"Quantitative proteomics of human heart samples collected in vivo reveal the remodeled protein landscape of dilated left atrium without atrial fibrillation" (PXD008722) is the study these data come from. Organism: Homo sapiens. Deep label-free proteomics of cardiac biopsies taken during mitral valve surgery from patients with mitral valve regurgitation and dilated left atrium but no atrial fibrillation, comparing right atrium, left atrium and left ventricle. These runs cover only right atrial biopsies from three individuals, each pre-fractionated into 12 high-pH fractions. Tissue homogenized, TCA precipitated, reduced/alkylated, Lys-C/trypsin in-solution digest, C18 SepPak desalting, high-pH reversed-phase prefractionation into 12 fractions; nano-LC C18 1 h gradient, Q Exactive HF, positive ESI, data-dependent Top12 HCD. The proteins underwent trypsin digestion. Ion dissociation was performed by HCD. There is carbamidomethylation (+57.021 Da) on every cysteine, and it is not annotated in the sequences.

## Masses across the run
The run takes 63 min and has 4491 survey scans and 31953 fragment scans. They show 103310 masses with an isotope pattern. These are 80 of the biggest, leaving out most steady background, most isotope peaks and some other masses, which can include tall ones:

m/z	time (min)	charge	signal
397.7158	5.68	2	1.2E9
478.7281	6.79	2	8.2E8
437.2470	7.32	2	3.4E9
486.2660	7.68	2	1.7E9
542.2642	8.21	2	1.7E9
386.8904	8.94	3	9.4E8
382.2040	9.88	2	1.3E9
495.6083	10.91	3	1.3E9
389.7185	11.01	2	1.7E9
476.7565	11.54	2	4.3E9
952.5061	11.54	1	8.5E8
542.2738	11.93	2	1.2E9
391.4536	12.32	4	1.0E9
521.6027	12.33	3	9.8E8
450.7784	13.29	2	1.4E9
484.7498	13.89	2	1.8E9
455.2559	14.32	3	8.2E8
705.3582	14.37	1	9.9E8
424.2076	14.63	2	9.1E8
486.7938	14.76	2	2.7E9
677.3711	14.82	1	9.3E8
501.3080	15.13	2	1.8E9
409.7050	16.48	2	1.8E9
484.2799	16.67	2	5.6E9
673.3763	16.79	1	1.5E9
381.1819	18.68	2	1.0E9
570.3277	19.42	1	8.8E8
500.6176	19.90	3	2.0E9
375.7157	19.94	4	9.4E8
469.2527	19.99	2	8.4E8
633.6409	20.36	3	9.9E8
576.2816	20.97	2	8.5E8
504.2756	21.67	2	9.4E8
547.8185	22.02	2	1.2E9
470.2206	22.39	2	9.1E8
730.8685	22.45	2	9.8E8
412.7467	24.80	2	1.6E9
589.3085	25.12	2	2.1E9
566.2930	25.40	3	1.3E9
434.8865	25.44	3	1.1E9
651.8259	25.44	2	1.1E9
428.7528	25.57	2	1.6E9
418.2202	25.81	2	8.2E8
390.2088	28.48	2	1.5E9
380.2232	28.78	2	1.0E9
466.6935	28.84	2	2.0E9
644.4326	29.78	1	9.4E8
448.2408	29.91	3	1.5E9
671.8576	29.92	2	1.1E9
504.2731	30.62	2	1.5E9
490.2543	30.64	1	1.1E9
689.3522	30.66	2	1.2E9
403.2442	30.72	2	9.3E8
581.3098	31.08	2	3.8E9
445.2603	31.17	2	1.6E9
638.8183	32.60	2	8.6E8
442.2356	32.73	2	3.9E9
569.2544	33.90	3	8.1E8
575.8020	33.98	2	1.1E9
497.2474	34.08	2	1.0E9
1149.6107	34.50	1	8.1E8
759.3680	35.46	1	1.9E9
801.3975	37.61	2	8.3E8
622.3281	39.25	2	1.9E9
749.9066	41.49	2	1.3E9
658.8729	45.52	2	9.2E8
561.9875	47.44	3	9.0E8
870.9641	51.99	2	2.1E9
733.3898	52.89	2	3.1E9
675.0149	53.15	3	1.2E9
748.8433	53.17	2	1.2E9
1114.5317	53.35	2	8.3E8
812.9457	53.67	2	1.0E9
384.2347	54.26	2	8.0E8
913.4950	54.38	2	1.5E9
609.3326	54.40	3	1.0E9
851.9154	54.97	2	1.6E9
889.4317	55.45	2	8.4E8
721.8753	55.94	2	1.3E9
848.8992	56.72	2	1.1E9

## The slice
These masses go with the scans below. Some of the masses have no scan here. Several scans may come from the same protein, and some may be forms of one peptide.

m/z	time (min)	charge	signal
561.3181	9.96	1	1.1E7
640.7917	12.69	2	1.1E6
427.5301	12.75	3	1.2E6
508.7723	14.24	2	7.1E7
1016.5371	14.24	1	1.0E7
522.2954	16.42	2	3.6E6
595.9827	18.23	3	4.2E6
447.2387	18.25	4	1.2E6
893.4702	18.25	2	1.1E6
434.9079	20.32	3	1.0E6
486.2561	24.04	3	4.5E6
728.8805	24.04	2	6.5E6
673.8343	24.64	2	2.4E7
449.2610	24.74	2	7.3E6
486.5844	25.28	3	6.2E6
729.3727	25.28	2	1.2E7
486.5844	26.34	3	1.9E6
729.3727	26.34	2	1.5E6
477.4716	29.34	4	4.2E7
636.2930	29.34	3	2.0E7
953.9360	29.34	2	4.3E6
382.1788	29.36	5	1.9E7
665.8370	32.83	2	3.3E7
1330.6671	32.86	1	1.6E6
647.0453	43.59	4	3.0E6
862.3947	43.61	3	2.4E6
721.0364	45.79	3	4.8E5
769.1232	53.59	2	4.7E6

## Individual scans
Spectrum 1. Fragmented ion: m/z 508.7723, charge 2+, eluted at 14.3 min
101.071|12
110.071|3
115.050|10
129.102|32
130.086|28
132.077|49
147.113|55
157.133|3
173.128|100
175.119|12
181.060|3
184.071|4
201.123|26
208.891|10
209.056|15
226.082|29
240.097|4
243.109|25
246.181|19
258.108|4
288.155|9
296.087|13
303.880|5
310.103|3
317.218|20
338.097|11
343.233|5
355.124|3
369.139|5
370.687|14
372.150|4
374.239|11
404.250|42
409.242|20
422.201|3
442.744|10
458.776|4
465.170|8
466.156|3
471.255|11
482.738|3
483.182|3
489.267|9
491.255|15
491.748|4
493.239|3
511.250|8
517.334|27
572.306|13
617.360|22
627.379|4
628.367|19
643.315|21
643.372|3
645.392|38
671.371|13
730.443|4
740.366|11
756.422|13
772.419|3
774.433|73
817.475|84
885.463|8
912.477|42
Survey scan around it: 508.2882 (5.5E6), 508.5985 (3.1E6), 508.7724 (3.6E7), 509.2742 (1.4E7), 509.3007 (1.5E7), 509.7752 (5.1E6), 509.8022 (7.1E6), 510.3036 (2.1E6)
First choice: NQEQLSAVK
Est. probability: 0.99
Annotation: {"Imm-Q": 101.071, "y_1-H2O+": 129.102, "y_1-NH3+": 130.086, "y_1+": 147.113, "b_2-NH3+": 226.082, "b_2+": 243.109, "y_2+": 246.181, "y_3+": 317.218, "b_3-NH3+": 355.124, "b_3+": 372.150, "y_4+": 404.250, "y_8-H2O++": 442.744, "b_4-NH3+": 483.182, "y_5+": 517.334, "y_6-H2O+": 627.379, "y_6-NH3+": 628.367, "y_6+": 645.392, "y_7-H2O+": 756.422, "y_7+": 774.433, "y_8-NH3+": 885.463}
Further peaks fit a co-eluting peptide: TVSLKDGAVK (2+), giving b_2+ 201.123, b_3+ 288.155, y_4+ 374.239, y_5+ 489.267, y_6+ 617.360, y_7+ 730.443, b_8+ 772.419, y_8+ 817.475

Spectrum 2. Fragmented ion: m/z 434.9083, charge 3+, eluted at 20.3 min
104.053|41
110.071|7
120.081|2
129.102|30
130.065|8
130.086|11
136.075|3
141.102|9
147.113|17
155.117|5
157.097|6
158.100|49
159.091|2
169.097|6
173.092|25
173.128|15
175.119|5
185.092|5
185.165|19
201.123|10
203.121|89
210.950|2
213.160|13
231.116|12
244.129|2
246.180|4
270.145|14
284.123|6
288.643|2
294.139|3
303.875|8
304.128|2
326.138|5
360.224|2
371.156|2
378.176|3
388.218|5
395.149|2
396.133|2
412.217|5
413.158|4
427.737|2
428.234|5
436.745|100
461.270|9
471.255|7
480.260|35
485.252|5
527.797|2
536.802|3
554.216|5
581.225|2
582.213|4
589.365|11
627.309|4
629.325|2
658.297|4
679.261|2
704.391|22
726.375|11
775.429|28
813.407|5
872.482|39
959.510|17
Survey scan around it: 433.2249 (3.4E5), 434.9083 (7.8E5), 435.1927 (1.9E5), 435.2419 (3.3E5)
First choice: MVLSPADKTNVK
Est. probability: 0.99
Annotation: {"Imm-M": 104.053, "y_1-H2O+": 129.102, "y_1-NH3+": 130.086, "int. PA-CO": 141.102, "y_1+": 147.113, "int. SP-CO": 157.097, "int. PA": 169.097, "int. LS-CO": 173.128, "int. SP": 185.092, "int. VL-CO": 185.165, "int. LS": 201.123, "a_2+": 203.121, "int. VL": 213.160, "b_2+": 231.116, "int. DK": 244.129, "y_2+": 246.180, "int. PAD": 284.123, "y_3+": 360.224, "int. SPAD": 371.156, "y_7++": 388.218, "int. PADK": 412.217, "y_8-H2O++": 427.737, "y_8-NH3++": 428.234, "y_8++": 436.745, "y_4+": 461.270, "y_9-H2O++": 471.255, "y_9++": 480.260, "y_10-H2O++": 527.797, "y_10++": 536.802, "y_5+": 589.365, "int. PADKTN": 627.309, "y_6+": 704.391, "y_7+": 775.429, "y_8+": 872.482, "y_9+": 959.510}

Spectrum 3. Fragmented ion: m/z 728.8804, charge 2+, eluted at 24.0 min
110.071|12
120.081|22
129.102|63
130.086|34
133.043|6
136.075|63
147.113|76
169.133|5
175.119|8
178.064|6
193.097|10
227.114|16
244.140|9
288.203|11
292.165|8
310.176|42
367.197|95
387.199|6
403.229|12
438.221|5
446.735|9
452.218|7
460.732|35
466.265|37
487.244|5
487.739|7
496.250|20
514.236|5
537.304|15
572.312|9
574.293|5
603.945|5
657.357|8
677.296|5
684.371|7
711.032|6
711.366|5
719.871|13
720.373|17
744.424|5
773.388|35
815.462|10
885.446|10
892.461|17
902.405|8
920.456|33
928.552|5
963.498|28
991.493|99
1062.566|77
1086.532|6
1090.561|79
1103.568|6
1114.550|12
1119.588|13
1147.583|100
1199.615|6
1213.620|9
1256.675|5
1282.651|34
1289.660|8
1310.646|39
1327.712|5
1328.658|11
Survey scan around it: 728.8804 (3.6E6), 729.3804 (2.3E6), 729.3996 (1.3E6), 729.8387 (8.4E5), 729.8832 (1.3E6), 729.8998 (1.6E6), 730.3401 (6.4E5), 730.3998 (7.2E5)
First choice: SRVTQSNFAVGYK
Est. probability: 0.99
Annotation: {"Imm-F": 120.081, "y_1-H2O+": 129.102, "y_1-NH3+": 130.086, "Imm-Y": 136.075, "y_1+": 147.113, "b_2-NH3+": 227.114, "b_2+": 244.140, "y_2-H2O+": 292.165, "y_2+": 310.176, "y_3+": 367.197, "b_7++": 387.199, "b_8-NH3++": 452.218, "b_8++": 460.732, "y_4+": 466.265, "b_9-H2O++": 487.244, "b_9-NH3++": 487.739, "b_9++": 496.250, "y_5+": 537.304, "b_5+": 572.312, "b_11++": 574.293, "y_6+": 684.371, "precursor-H2O++": 719.871, "precursor-NH3++": 720.373, "b_7+": 773.388, "y_8+": 885.446, "a_8+": 892.461, "b_8+": 920.456, "a_9+": 963.498, "b_9+": 991.493, "a_10+": 1062.566, "b_10+": 1090.561, "y_10+": 1114.550, "a_11+": 1119.588, "b_11+": 1147.583, "y_11+": 1213.620, "a_12+": 1282.651, "b_12+": 1310.646}

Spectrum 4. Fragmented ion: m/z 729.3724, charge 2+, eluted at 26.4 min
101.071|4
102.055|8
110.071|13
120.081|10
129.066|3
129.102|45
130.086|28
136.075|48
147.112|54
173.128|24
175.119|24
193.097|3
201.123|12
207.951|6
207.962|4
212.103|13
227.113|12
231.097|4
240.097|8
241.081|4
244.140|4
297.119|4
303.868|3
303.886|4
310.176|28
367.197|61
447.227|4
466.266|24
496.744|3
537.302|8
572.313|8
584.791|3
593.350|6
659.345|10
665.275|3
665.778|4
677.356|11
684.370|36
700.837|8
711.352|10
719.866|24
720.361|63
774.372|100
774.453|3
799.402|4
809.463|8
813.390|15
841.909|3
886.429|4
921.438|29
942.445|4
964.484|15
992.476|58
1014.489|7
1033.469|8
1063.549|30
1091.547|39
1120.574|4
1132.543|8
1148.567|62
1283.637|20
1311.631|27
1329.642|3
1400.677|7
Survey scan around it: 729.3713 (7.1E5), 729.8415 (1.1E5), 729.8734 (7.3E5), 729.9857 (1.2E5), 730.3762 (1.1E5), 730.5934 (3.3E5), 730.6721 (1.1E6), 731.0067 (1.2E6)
Relative to scan 3, this peptide measures about 0.98 Da heavier. Recurring here: scan 3's b_2+, b_5+, y_1+, y_2+, y_3+, y_4+, y_5+ and y_6+. Moved by the same mass, divided by the ion's charge: scan 3's b_7+ to 774.372, b_8+ to 921.438, b_9+ to 992.476, b_9++ to 496.744, b_10+ to 1091.547.
First choice: SRVTQSN[+0.9840]FAVGYK
Est. probability: 0.99
Annotation: {"Imm-Q": 101.071, "Imm-F": 120.081, "y_1-H2O+": 129.102, "y_1-NH3+": 130.086, "Imm-Y": 136.075, "y_1+": 147.112, "int. VT-CO": 173.128, "int. VT": 201.123, "b_2-NH3+": 227.113, "b_2+": 244.140, "y_2+": 310.176, "y_3+": 367.197, "y_4+": 466.266, "b_9++": 496.744, "y_5+": 537.302, "b_5+": 572.313, "b_6+": 659.345, "y_6+": 684.370, "precursor-H2O++": 720.361, "b_7+": 774.372, "y_7+": 799.402, "y_8+": 886.429, "b_8+": 921.438, "a_9+": 964.484, "b_9+": 992.476, "y_9+": 1014.489, "a_10+": 1063.549, "b_10+": 1091.547, "a_11+": 1120.574, "b_11+": 1148.567, "a_12+": 1283.637, "b_12+": 1311.631}

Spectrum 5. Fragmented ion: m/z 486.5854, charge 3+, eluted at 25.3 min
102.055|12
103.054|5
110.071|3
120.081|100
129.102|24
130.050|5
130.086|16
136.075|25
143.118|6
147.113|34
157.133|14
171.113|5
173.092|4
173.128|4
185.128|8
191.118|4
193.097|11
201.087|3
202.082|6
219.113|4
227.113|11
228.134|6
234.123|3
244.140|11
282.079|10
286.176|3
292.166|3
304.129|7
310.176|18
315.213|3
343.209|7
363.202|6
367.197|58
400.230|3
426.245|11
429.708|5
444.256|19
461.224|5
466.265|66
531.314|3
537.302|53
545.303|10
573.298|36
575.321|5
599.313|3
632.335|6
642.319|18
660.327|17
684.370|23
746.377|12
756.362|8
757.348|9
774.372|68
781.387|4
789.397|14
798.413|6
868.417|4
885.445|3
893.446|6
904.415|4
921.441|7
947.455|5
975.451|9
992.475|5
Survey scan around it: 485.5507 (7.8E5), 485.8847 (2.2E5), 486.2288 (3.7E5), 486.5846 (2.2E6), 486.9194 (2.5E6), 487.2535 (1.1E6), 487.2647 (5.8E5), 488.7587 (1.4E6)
Same neutral mass as scan 4, in a different charge state. A modification may sit on another residue here, which would move the fragments between the two sites. Shared peaks include that scan's b_8+, b_9+, y_1+, y_2+, y_3+, y_4+, y_5+ and y_6+.
First choice: SRVTQ[+0.9840]SNFAVGYK
Est. probability: 0.99
Annotation: {"Imm-F": 120.081, "y_1-H2O+": 129.102, "y_1-NH3+": 130.086, "Imm-Y": 136.075, "int. AV-CO": 143.118, "y_1+": 147.113, "int. AV": 171.113, "int. FA-CO": 191.118, "int. SN": 202.082, "int. FA": 219.113, "b_2-NH3+": 227.113, "int. AVG": 228.134, "b_2+": 244.140, "y_2-H2O+": 292.166, "y_2+": 310.176, "a_3+": 315.213, "b_3+": 343.209, "y_3+": 367.197, "b_4-H2O+": 426.245, "b_4+": 444.256, "b_8++": 461.224, "y_4+": 466.265, "y_5+": 537.302, "a_5+": 545.303, "b_5+": 573.298, "a_6+": 632.335, "b_6-H2O+": 642.319, "b_6+": 660.327, "y_6+": 684.370, "a_7+": 746.377, "b_7-H2O+": 756.362, "b_7-NH3+": 757.348, "b_7+": 774.372, "y_7-NH3+": 781.387, "y_7+": 798.413, "y_8-NH3+": 868.417, "y_8+": 885.445, "a_8+": 893.446, "b_8-NH3+": 904.415, "b_8+": 921.441, "b_9-NH3+": 975.451, "b_9+": 992.475}

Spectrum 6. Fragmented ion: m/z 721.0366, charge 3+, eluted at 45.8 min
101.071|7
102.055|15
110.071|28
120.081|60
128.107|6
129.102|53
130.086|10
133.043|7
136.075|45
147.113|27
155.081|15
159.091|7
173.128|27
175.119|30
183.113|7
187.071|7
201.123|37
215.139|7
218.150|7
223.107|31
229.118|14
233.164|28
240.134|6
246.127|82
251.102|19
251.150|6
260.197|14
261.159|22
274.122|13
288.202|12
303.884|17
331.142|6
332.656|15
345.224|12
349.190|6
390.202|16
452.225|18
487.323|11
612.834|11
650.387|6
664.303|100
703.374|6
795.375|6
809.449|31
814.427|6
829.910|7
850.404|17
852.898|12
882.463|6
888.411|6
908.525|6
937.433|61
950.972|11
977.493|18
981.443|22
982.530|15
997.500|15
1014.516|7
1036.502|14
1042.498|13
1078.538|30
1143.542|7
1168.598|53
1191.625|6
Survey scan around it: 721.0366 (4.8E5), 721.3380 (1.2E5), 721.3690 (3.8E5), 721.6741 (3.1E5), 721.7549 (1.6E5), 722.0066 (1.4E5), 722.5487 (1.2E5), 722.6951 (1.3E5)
First choice: FLELHLEDKVSSVPDNYR
Est. probability: 0.99
Annotation: {"Imm-E": 102.055, "Imm-H": 110.071, "Imm-F": 120.081, "Imm-Y": 136.075, "y_1+": 175.119, "a_2+": 233.164, "int. LH": 251.150, "b_2+": 261.159, "y_5++": 332.656, "b_3+": 390.202, "y_3+": 452.225, "b_10++": 612.834, "y_5+": 664.303, "y_14++": 829.910, "y_7+": 850.404, "b_7+": 882.463, "y_8+": 937.433, "y_16++": 950.972, "b_8+": 997.500, "y_9+": 1036.502}

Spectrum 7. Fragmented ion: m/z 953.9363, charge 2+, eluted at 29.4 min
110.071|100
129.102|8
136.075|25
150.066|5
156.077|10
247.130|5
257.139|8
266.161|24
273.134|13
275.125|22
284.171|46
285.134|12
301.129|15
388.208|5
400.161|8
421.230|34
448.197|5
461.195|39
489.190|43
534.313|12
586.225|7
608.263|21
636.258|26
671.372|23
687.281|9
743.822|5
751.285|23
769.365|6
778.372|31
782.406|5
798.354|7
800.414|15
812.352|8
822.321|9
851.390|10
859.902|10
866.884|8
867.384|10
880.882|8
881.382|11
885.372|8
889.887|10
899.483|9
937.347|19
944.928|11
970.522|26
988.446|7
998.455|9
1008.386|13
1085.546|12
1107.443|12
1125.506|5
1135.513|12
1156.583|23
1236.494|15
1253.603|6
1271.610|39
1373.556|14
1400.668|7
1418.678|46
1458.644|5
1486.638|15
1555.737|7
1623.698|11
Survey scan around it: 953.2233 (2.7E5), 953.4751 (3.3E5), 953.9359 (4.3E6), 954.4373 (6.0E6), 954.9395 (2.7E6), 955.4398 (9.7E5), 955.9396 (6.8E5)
First choice: GMYHFDADAVEHLHHK
Est. probability: 0.99
Annotation: {"Imm-H": 110.071, "y_1-H2O+": 129.102, "Imm-Y": 136.075, "int. HH-CO": 247.130, "int. HF-CO": 257.139, "y_2-H2O+": 266.161, "int. YH-CO": 273.134, "int. HH": 275.125, "y_2+": 284.171, "int. HF": 285.134, "int. YH": 301.129, "int. HLH": 388.208, "int. HFD": 400.161, "y_3+": 421.230, "int. YHF": 448.197, "a_4+": 461.195, "b_4+": 489.190, "y_4+": 534.313, "a_5+": 608.263, "b_5+": 636.258, "y_5+": 671.372, "b_12++": 687.281, "b_13++": 743.822, "b_6+": 751.285, "y_13-H2O++": 769.365, "y_13++": 778.372, "y_6-H2O+": 782.406, "y_6+": 800.414, "b_14++": 812.352, "b_7+": 822.321, "y_14-NH3++": 851.390, "y_14++": 859.902, "b_15++": 880.882, "b_15++ iso1": 881.382, "y_7+": 899.483, "b_8+": 937.347, "precursor-H2O++": 944.928, "y_8+": 970.522, "b_9+": 1008.386, "y_9+": 1085.546, "b_10+": 1107.443, "y_10+": 1156.583, "b_11+": 1236.494, "y_11-H2O+": 1253.603, "y_11+": 1271.610, "b_12+": 1373.556, "y_12-H2O+": 1400.668, "y_12+": 1418.678, "a_13+": 1458.644, "b_13+": 1486.638, "y_13+": 1555.737, "b_14+": 1623.698}

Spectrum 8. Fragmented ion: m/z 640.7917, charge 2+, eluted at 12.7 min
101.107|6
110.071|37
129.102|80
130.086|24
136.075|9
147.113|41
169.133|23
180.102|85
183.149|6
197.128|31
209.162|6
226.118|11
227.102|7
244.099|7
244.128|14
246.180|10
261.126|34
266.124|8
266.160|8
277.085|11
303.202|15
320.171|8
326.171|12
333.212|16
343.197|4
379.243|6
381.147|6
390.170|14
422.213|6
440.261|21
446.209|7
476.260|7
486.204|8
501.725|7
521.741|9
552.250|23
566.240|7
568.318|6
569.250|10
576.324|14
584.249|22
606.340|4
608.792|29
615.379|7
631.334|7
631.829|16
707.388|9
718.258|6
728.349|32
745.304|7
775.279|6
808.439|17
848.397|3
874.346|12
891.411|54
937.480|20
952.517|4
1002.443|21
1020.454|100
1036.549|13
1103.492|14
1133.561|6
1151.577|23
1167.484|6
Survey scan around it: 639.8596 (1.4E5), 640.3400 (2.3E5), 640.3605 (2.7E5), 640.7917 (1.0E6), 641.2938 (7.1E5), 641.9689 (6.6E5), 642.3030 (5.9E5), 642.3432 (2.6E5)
First choice: LM[+15.9949]EYCQHGVK
Est. probability: 0.99
Annotation: {"Imm-K": 101.107, "Imm-H": 110.071, "y_1-H2O+": 129.102, "y_1-NH3+": 130.086, "Imm-Y": 136.075, "y_1+": 147.113, "b_2-CH4SO+": 197.128, "y_2+": 246.180, "b_2+": 261.126, "int. QH": 266.124, "int. M[+15.9949]E": 277.085, "y_3+": 303.202, "b_3-CH4SO+": 326.171, "b_3+": 390.170, "int. QHGV": 422.213, "y_4+": 440.261, "y_7++": 446.209, "y_8-H2O++": 501.725, "y_9-CH4SO++": 552.250, "y_5+": 568.318, "y_9++": 584.249, "precursor-CH4SO++": 608.792, "y_6+": 728.349, "y_7+": 891.411, "y_8-H2O+": 1002.443, "y_8+": 1020.454, "y_9-CH4SO+": 1103.492, "y_9+": 1167.484}

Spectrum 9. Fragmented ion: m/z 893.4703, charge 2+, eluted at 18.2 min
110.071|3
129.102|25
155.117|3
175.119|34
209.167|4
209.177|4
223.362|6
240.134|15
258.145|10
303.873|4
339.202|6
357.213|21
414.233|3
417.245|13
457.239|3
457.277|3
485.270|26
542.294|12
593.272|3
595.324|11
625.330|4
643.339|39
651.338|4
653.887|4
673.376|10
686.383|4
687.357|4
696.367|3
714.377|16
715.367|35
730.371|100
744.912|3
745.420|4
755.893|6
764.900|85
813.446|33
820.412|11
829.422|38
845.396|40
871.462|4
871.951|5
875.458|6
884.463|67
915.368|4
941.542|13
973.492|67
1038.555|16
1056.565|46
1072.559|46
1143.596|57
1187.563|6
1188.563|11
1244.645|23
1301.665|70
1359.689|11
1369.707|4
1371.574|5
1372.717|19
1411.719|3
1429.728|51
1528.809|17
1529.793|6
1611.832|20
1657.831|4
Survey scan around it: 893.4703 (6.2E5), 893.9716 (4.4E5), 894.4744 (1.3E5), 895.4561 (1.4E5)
First choice: KEVGAGTAVKDSPEIER
Est. probability: 0.99
Annotation: {"y_1+": 175.119, "b_2-H2O+": 240.134, "b_2+": 258.145, "b_3-H2O+": 339.202, "b_3+": 357.213, "b_4+": 414.233, "y_3+": 417.245, "a_5+": 457.277, "b_5+": 485.270, "b_6+": 542.294, "b_7-H2O+": 625.330, "b_7+": 643.339, "y_12++": 651.338, "a_8+": 686.383, "b_8-H2O+": 696.367, "b_8+": 714.377, "y_14++": 715.367, "y_6+": 730.371, "y_15-H2O++": 755.893, "y_15++": 764.900, "b_9+": 813.446, "y_16-H2O++": 820.412, "y_16++": 829.422, "y_7+": 845.396, "precursor-H2O++": 884.463, "b_10+": 941.542, "y_8+": 973.492, "b_11-H2O+": 1038.555, "b_11+": 1056.565, "y_9+": 1072.559, "b_12+": 1143.596, "y_11+": 1244.645, "y_12+": 1301.665, "b_14+": 1369.707, "y_13+": 1372.717, "y_14-H2O+": 1411.719, "y_14+": 1429.728, "y_15+": 1528.809, "b_16+": 1611.832, "y_16+": 1657.831}

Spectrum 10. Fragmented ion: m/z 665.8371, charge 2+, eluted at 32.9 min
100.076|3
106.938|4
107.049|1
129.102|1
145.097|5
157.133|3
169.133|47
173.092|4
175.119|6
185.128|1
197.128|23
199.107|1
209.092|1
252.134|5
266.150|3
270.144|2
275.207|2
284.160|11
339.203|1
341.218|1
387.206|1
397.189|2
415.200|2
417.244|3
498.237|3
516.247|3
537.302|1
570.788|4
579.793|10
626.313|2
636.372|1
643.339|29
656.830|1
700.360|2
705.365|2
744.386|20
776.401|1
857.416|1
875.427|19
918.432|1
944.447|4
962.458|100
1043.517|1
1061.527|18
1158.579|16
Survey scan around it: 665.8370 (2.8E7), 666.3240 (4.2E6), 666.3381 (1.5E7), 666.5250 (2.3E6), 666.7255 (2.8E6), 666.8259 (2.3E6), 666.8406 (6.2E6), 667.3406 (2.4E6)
First choice: ATPVSMTPEIER
Est. probability: 0.99
Annotation: {"a_2+": 145.097, "int. PV-CO": 169.133, "b_2+": 173.092, "y_1+": 175.119, "int. PV": 197.128, "int. TP": 199.107, "b_3-H2O+": 252.134, "int. PVS-H2O": 266.150, "b_3+": 270.144, "int. PVS": 284.160, "int. PVSM": 415.200, "y_3+": 417.244, "int. PVSMT": 516.247, "y_10-H2O++": 570.788, "y_10++": 579.793, "y_5-NH3+": 626.313, "y_5+": 643.339, "precursor-H2O++": 656.830, "y_6+": 744.386, "y_7-H2O+": 857.416, "y_7+": 875.427, "y_8-H2O+": 944.447, "y_8+": 962.458, "y_9-H2O+": 1043.517, "y_9+": 1061.527, "y_10+": 1158.579}

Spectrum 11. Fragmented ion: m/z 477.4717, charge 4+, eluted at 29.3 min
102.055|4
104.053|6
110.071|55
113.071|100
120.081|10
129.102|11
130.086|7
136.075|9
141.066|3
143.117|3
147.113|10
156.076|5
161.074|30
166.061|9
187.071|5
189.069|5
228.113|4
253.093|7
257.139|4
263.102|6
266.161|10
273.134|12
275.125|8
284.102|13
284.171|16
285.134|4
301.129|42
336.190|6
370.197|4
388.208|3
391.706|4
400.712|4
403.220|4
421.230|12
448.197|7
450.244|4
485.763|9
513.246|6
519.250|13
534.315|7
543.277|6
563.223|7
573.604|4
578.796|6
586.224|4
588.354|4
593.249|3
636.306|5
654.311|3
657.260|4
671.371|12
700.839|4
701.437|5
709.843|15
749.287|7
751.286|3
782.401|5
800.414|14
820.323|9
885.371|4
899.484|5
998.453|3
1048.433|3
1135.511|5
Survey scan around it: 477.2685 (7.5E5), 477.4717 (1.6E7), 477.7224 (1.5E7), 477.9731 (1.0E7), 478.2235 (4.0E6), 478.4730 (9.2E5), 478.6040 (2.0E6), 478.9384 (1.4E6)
The same neutral mass as scan 7, in a different charge state and at about the same time. The peaks in common include scan 7's b_6+, y_2+, y_3+, y_4+, y_5+, y_6+ and y_7+.
First choice: GMYHFDADAVEHLHHK
Est. probability: 0.99
Annotation: {"Imm-E": 102.055, "Imm-M": 104.053, "Imm-H": 110.071, "Imm-F": 120.081, "y_1-H2O+": 129.102, "y_1-NH3+": 130.086, "Imm-Y": 136.075, "y_1+": 147.113, "a_2+": 161.074, "int. DA": 187.071, "b_2+": 189.069, "int. HF-CO": 257.139, "int. FD": 263.102, "y_2-H2O+": 266.161, "int. YH-CO": 273.134, "int. HH": 275.125, "y_2+": 284.171, "int. HF": 285.134, "int. YH": 301.129, "y_5++": 336.190, "int. HLH": 388.208, "y_6-H2O++": 391.706, "y_6++": 400.712, "y_3-H2O+": 403.220, "y_3+": 421.230, "int. YHF": 448.197, "y_7++": 450.244, "y_8++": 485.763, "y_13+++": 519.250, "y_4+": 534.315, "y_9++": 543.277, "int. YHFD": 563.223, "y_14+++": 573.604, "y_10++": 578.796, "y_11++": 636.306, "y_5+": 671.371, "y_12-H2O++": 700.839, "y_12++": 709.843, "b_6+": 751.286, "y_6-H2O+": 782.401, "y_6+": 800.414, "y_7+": 899.484}

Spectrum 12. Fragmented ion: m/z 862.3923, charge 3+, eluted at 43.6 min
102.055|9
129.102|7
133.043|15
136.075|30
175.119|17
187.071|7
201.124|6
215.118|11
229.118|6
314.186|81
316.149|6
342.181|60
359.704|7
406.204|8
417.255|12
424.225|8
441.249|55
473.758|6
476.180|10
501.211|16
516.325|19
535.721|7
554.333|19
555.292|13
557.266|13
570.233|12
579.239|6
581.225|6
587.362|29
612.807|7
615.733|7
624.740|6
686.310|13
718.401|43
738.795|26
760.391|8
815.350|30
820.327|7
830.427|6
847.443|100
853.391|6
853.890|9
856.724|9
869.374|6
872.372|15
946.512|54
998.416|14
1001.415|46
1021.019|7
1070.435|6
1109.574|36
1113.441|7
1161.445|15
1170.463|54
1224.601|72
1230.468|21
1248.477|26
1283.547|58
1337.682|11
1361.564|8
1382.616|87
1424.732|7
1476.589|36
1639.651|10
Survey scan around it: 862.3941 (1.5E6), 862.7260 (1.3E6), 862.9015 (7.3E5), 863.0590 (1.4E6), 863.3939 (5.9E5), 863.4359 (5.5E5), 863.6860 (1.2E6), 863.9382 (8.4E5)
First choice: LRGDDEEGECSIDYVEMAVNKR
Est. probability: 0.99
Annotation: {"Imm-E": 102.055, "Imm-C(cam)": 133.043, "Imm-Y": 136.075, "y_1+": 175.119, "int. EG": 187.071, "int. SI": 201.124, "int. ID": 229.118, "int. SID": 316.149, "y_6++": 359.704, "y_3+": 417.255, "y_7++": 424.225, "y_8++": 473.758, "int. CSID": 476.180, "b_9++": 501.211, "y_4+": 516.325, "y_9++": 555.292, "b_5+": 557.266, "b_10++": 581.225, "y_5+": 587.362, "y_10++": 612.807, "b_11-H2O++": 615.733, "b_11++": 624.740, "b_6+": 686.310, "y_6+": 718.401, "b_13++": 738.795, "b_7+": 815.350, "b_14++": 820.327, "y_7+": 847.443, "b_8+": 872.372, "y_8+": 946.512, "b_9+": 1001.415, "y_9+": 1109.574, "b_10+": 1161.445, "y_10+": 1224.601, "b_11-H2O+": 1230.468, "b_11+": 1248.477, "y_11+": 1337.682, "b_12+": 1361.564, "b_13+": 1476.589, "b_14+": 1639.651}

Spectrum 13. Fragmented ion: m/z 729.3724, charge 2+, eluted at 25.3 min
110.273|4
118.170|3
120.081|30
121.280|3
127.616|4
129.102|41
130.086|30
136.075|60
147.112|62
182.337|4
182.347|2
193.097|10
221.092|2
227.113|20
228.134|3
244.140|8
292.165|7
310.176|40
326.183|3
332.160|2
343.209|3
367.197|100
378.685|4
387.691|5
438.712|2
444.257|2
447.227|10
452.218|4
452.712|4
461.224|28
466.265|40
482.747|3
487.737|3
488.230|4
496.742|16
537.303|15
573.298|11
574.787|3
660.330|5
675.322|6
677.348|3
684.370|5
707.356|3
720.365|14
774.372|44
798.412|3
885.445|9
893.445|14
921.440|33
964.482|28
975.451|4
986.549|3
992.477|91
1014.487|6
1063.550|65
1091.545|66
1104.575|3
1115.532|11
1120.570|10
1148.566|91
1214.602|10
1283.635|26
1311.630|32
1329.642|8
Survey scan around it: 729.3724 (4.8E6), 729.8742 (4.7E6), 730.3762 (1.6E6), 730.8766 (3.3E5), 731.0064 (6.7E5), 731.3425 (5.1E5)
The same precursor as scan 4. A modification may sit on another residue here, which would move the fragments between the two sites. Shared peaks include that scan's b_12+, y_1+, y_2+, y_3+, y_4+, y_5+, y_6+ and y_9+.
First choice: SRVTQ[+0.9840]SNFAVGYK
Est. probability: 0.99
Annotation: {"Imm-F": 120.081, "y_1-H2O+": 129.102, "y_1-NH3+": 130.086, "Imm-Y": 136.075, "y_1+": 147.112, "int. GY-CO": 193.097, "int. GY": 221.092, "b_2-NH3+": 227.113, "int. AVG": 228.134, "b_2+": 244.140, "y_2-H2O+": 292.165, "y_2+": 310.176, "b_3-NH3+": 326.183, "b_3+": 343.209, "y_3+": 367.197, "b_7-H2O++": 378.685, "b_7++": 387.691, "b_4+": 444.257, "b_8-H2O++": 452.218, "b_8-NH3++": 452.712, "b_8++": 461.224, "y_4+": 466.265, "b_9-H2O++": 487.737, "b_9-NH3++": 488.230, "b_9++": 496.742, "y_5+": 537.303, "b_5+": 573.298, "b_11++": 574.787, "b_6+": 660.330, "y_12-NH3++": 677.348, "y_6+": 684.370, "precursor-H2O++": 720.365, "b_7+": 774.372, "y_7+": 798.412, "y_8+": 885.445, "a_8+": 893.445, "b_8+": 921.440, "a_9+": 964.482, "b_9-NH3+": 975.451, "b_9+": 992.477, "y_9+": 1014.487, "a_10+": 1063.550, "b_10+": 1091.545, "y_10+": 1115.532, "a_11+": 1120.570, "b_11+": 1148.566, "y_11+": 1214.602, "a_12+": 1283.635, "b_12+": 1311.630}

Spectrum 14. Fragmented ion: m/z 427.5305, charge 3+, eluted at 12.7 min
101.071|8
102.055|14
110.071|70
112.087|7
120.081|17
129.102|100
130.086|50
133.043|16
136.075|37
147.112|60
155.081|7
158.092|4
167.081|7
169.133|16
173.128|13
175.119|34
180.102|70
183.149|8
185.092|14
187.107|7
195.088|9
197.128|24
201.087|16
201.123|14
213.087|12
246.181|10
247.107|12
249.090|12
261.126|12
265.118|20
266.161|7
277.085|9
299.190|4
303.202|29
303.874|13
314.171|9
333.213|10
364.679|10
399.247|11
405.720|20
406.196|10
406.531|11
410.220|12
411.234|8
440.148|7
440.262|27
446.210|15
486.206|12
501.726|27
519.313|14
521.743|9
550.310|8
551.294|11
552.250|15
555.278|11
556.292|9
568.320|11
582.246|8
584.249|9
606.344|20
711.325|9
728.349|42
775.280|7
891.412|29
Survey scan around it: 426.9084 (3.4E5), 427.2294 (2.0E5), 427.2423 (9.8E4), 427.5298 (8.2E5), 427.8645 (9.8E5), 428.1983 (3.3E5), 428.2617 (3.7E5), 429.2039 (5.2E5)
Same neutral mass as scan 8, at another charge and at about the same time. Shared peaks include scan 8's y_2+, y_3+, y_4+, y_5+, y_6+, y_7+, y_7++ and y_9++.
First choice: LM[+15.9949]EYCQHGVK
Est. probability: 0.99
Annotation: {"Imm-Q": 101.071, "Imm-E": 102.055, "Imm-H": 110.071, "y_1-H2O+": 129.102, "y_1-NH3+": 130.086, "Imm-C(cam)": 133.043, "Imm-Y": 136.075, "y_1+": 147.112, "b_2-CH4SO+": 197.128, "y_2+": 246.181, "b_2+": 261.126, "y_3+": 303.202, "y_6++": 364.679, "precursor-CH4SO+++": 406.196, "precursor-CH4SO+++ iso1": 406.531, "int. M[+15.9949]EY": 440.148, "y_4+": 440.262, "y_7++": 446.210, "y_8-H2O++": 501.726, "y_5-NH3+": 551.294, "y_9-CH4SO++": 552.250, "y_5+": 568.320, "y_9++": 584.249, "y_6-NH3+": 711.325, "y_6+": 728.349, "y_7+": 891.412}

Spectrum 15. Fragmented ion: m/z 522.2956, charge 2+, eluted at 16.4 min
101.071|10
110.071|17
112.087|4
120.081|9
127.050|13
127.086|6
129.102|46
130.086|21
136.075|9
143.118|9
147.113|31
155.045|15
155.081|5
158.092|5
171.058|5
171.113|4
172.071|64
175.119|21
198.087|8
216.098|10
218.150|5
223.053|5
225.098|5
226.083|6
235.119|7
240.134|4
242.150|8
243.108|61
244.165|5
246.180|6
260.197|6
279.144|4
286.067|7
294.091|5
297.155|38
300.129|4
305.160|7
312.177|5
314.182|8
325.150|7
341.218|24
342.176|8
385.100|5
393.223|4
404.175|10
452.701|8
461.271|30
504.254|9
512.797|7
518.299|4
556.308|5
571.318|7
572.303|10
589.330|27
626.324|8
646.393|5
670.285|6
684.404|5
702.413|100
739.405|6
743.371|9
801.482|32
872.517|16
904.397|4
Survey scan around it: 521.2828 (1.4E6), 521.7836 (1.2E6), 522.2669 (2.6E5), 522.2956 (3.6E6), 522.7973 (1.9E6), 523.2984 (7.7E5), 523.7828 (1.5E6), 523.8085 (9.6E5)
First choice: GNAVLQSQVK
Est. probability: 0.99
Annotation: {"Imm-Q": 101.071, "y_1-H2O+": 129.102, "y_1-NH3+": 130.086, "int. AV-CO": 143.118, "y_1+": 147.113, "b_2-NH3+": 155.045, "int. AV": 171.113, "b_2+": 172.071, "int. QS-H2O": 198.087, "int. QS": 216.098, "b_3-H2O+": 225.098, "b_3-NH3+": 226.083, "int. LQ": 242.150, "b_3+": 243.108, "y_2+": 246.180, "a_4+": 314.182, "b_4-NH3+": 325.150, "int. VLQ": 341.218, "b_4+": 342.176, "y_4+": 461.271, "y_5-H2O+": 571.318, "y_5-NH3+": 572.303, "y_5+": 589.330, "y_6-H2O+": 684.404, "y_6+": 702.413, "y_7+": 801.482, "y_8+": 872.517}

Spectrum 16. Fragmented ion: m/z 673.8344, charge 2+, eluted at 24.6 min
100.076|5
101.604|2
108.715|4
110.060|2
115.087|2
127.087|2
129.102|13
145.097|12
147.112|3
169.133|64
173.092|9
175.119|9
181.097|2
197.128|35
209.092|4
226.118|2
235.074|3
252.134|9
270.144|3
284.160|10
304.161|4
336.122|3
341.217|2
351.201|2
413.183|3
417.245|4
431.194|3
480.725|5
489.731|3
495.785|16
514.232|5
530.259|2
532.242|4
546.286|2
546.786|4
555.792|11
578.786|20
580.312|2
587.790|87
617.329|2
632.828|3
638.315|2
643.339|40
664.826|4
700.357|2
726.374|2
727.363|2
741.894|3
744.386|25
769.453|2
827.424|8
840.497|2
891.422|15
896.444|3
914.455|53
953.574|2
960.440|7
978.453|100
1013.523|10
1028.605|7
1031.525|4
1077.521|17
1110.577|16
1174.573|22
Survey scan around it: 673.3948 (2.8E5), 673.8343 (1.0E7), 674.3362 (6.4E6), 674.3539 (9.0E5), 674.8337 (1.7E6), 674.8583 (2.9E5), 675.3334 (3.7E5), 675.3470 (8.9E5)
Compared with scan 10, this peptide measures about 15.99 Da heavier. The peaks in common include that scan's b_2+, b_3+, y_1+, y_3+, y_5+ and y_6+. Shifted by that mass, divided by the ion's charge: that scan's y_7+ to 891.422, y_8+ to 978.453, y_9+ to 1077.521, y_10+ to 1174.573, y_10++ to 587.790.
First choice: ATPVSM[+15.9949]TPEIER
Est. probability: 0.99
Annotation: {"a_2+": 145.097, "int. PV-CO": 169.133, "b_2+": 173.092, "y_1+": 175.119, "int. PV": 197.128, "int. SM[+15.9949]": 235.074, "b_3-H2O+": 252.134, "b_3+": 270.144, "int. PVS": 284.160, "y_2+": 304.161, "int. SM[+15.9949]T": 336.122, "b_4-H2O+": 351.201, "y_3+": 417.245, "int. PVSM[+15.9949]": 431.194, "y_8-H2O++": 480.725, "y_8++": 489.731, "y_9-H2O++": 530.259, "int. PVSM[+15.9949]T": 532.242, "y_4+": 546.286, "y_10-CH4SO++": 555.792, "y_10-H2O++": 578.786, "y_10++": 587.790, "y_11++": 638.315, "y_5+": 643.339, "precursor-H2O++": 664.826, "y_6-H2O+": 726.374, "y_6-NH3+": 727.363, "y_6+": 744.386, "y_7-CH4SO+": 827.424, "y_7+": 891.422, "y_8-CH4SO+": 914.455, "y_8-H2O+": 960.440, "y_8+": 978.453, "y_9-CH4SO+": 1013.523, "y_9+": 1077.521, "y_10-CH4SO+": 1110.577, "y_10+": 1174.573}

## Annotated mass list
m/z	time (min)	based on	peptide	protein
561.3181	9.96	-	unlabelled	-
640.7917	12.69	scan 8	LM[+15.9949]EYCQHGVK	ALDH1L1
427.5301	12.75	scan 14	LM[+15.9949]EYCQHGVK	ALDH1L1
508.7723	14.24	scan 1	NQEQLSAVK	NEBL
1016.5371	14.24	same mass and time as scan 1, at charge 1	NQEQLSAVK	NEBL
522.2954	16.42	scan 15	GNAVLQSQVK	NEBL
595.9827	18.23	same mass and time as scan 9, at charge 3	KEVGAGTAVKDSPEIER	NEBL
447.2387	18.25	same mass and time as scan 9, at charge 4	KEVGAGTAVKDSPEIER	NEBL
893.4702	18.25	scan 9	KEVGAGTAVKDSPEIER	NEBL
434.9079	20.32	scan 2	MVLSPADKTNVK	HBA1 (or a close relative)
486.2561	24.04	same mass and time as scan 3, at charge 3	SRVTQSNFAVGYK	VDAC1
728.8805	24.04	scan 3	SRVTQSNFAVGYK	VDAC1
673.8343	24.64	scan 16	ATPVSM[+15.9949]TPEIER	NEBL
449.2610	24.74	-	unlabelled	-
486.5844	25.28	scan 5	SRVTQ[+0.9840]SNFAVGYK	VDAC1
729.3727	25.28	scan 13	SRVTQ[+0.9840]SNFAVGYK	VDAC1
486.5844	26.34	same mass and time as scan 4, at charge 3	SRVTQSN[+0.9840]FAVGYK	VDAC1
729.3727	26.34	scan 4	SRVTQSN[+0.9840]FAVGYK	VDAC1
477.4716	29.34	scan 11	GMYHFDADAVEHLHHK	NEBL
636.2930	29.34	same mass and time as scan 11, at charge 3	GMYHFDADAVEHLHHK	NEBL
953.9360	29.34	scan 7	GMYHFDADAVEHLHHK	NEBL
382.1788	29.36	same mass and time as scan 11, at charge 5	GMYHFDADAVEHLHHK	NEBL
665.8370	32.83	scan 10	ATPVSMTPEIER	NEBL
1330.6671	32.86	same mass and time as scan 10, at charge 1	ATPVSMTPEIER	NEBL
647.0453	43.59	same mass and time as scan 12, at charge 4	LRGDDEEGECSIDYVEMAVNKR	ALDH1L1
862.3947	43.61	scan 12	LRGDDEEGECSIDYVEMAVNKR	ALDH1L1
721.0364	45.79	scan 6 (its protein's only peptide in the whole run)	FLELHLEDKVSSVPDNYR	DPH6 (rests on one peptide)
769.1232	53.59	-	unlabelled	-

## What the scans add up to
- Scans 1, 7, 9, 10, 11, 15 and 16: 5 peptides of Nebulette (NEBL, O76041). These scans cover residues 313-338, 597-613, 664-675 and 679-687 of its 1014 residues.
- Scans 8, 12 and 14: 2 peptides of Cytosolic 10-formyltetrahydrofolate dehydrogenase (ALDH1L1, O75891). These scans cover residues 395-416 and 758-767 of its 902 residues.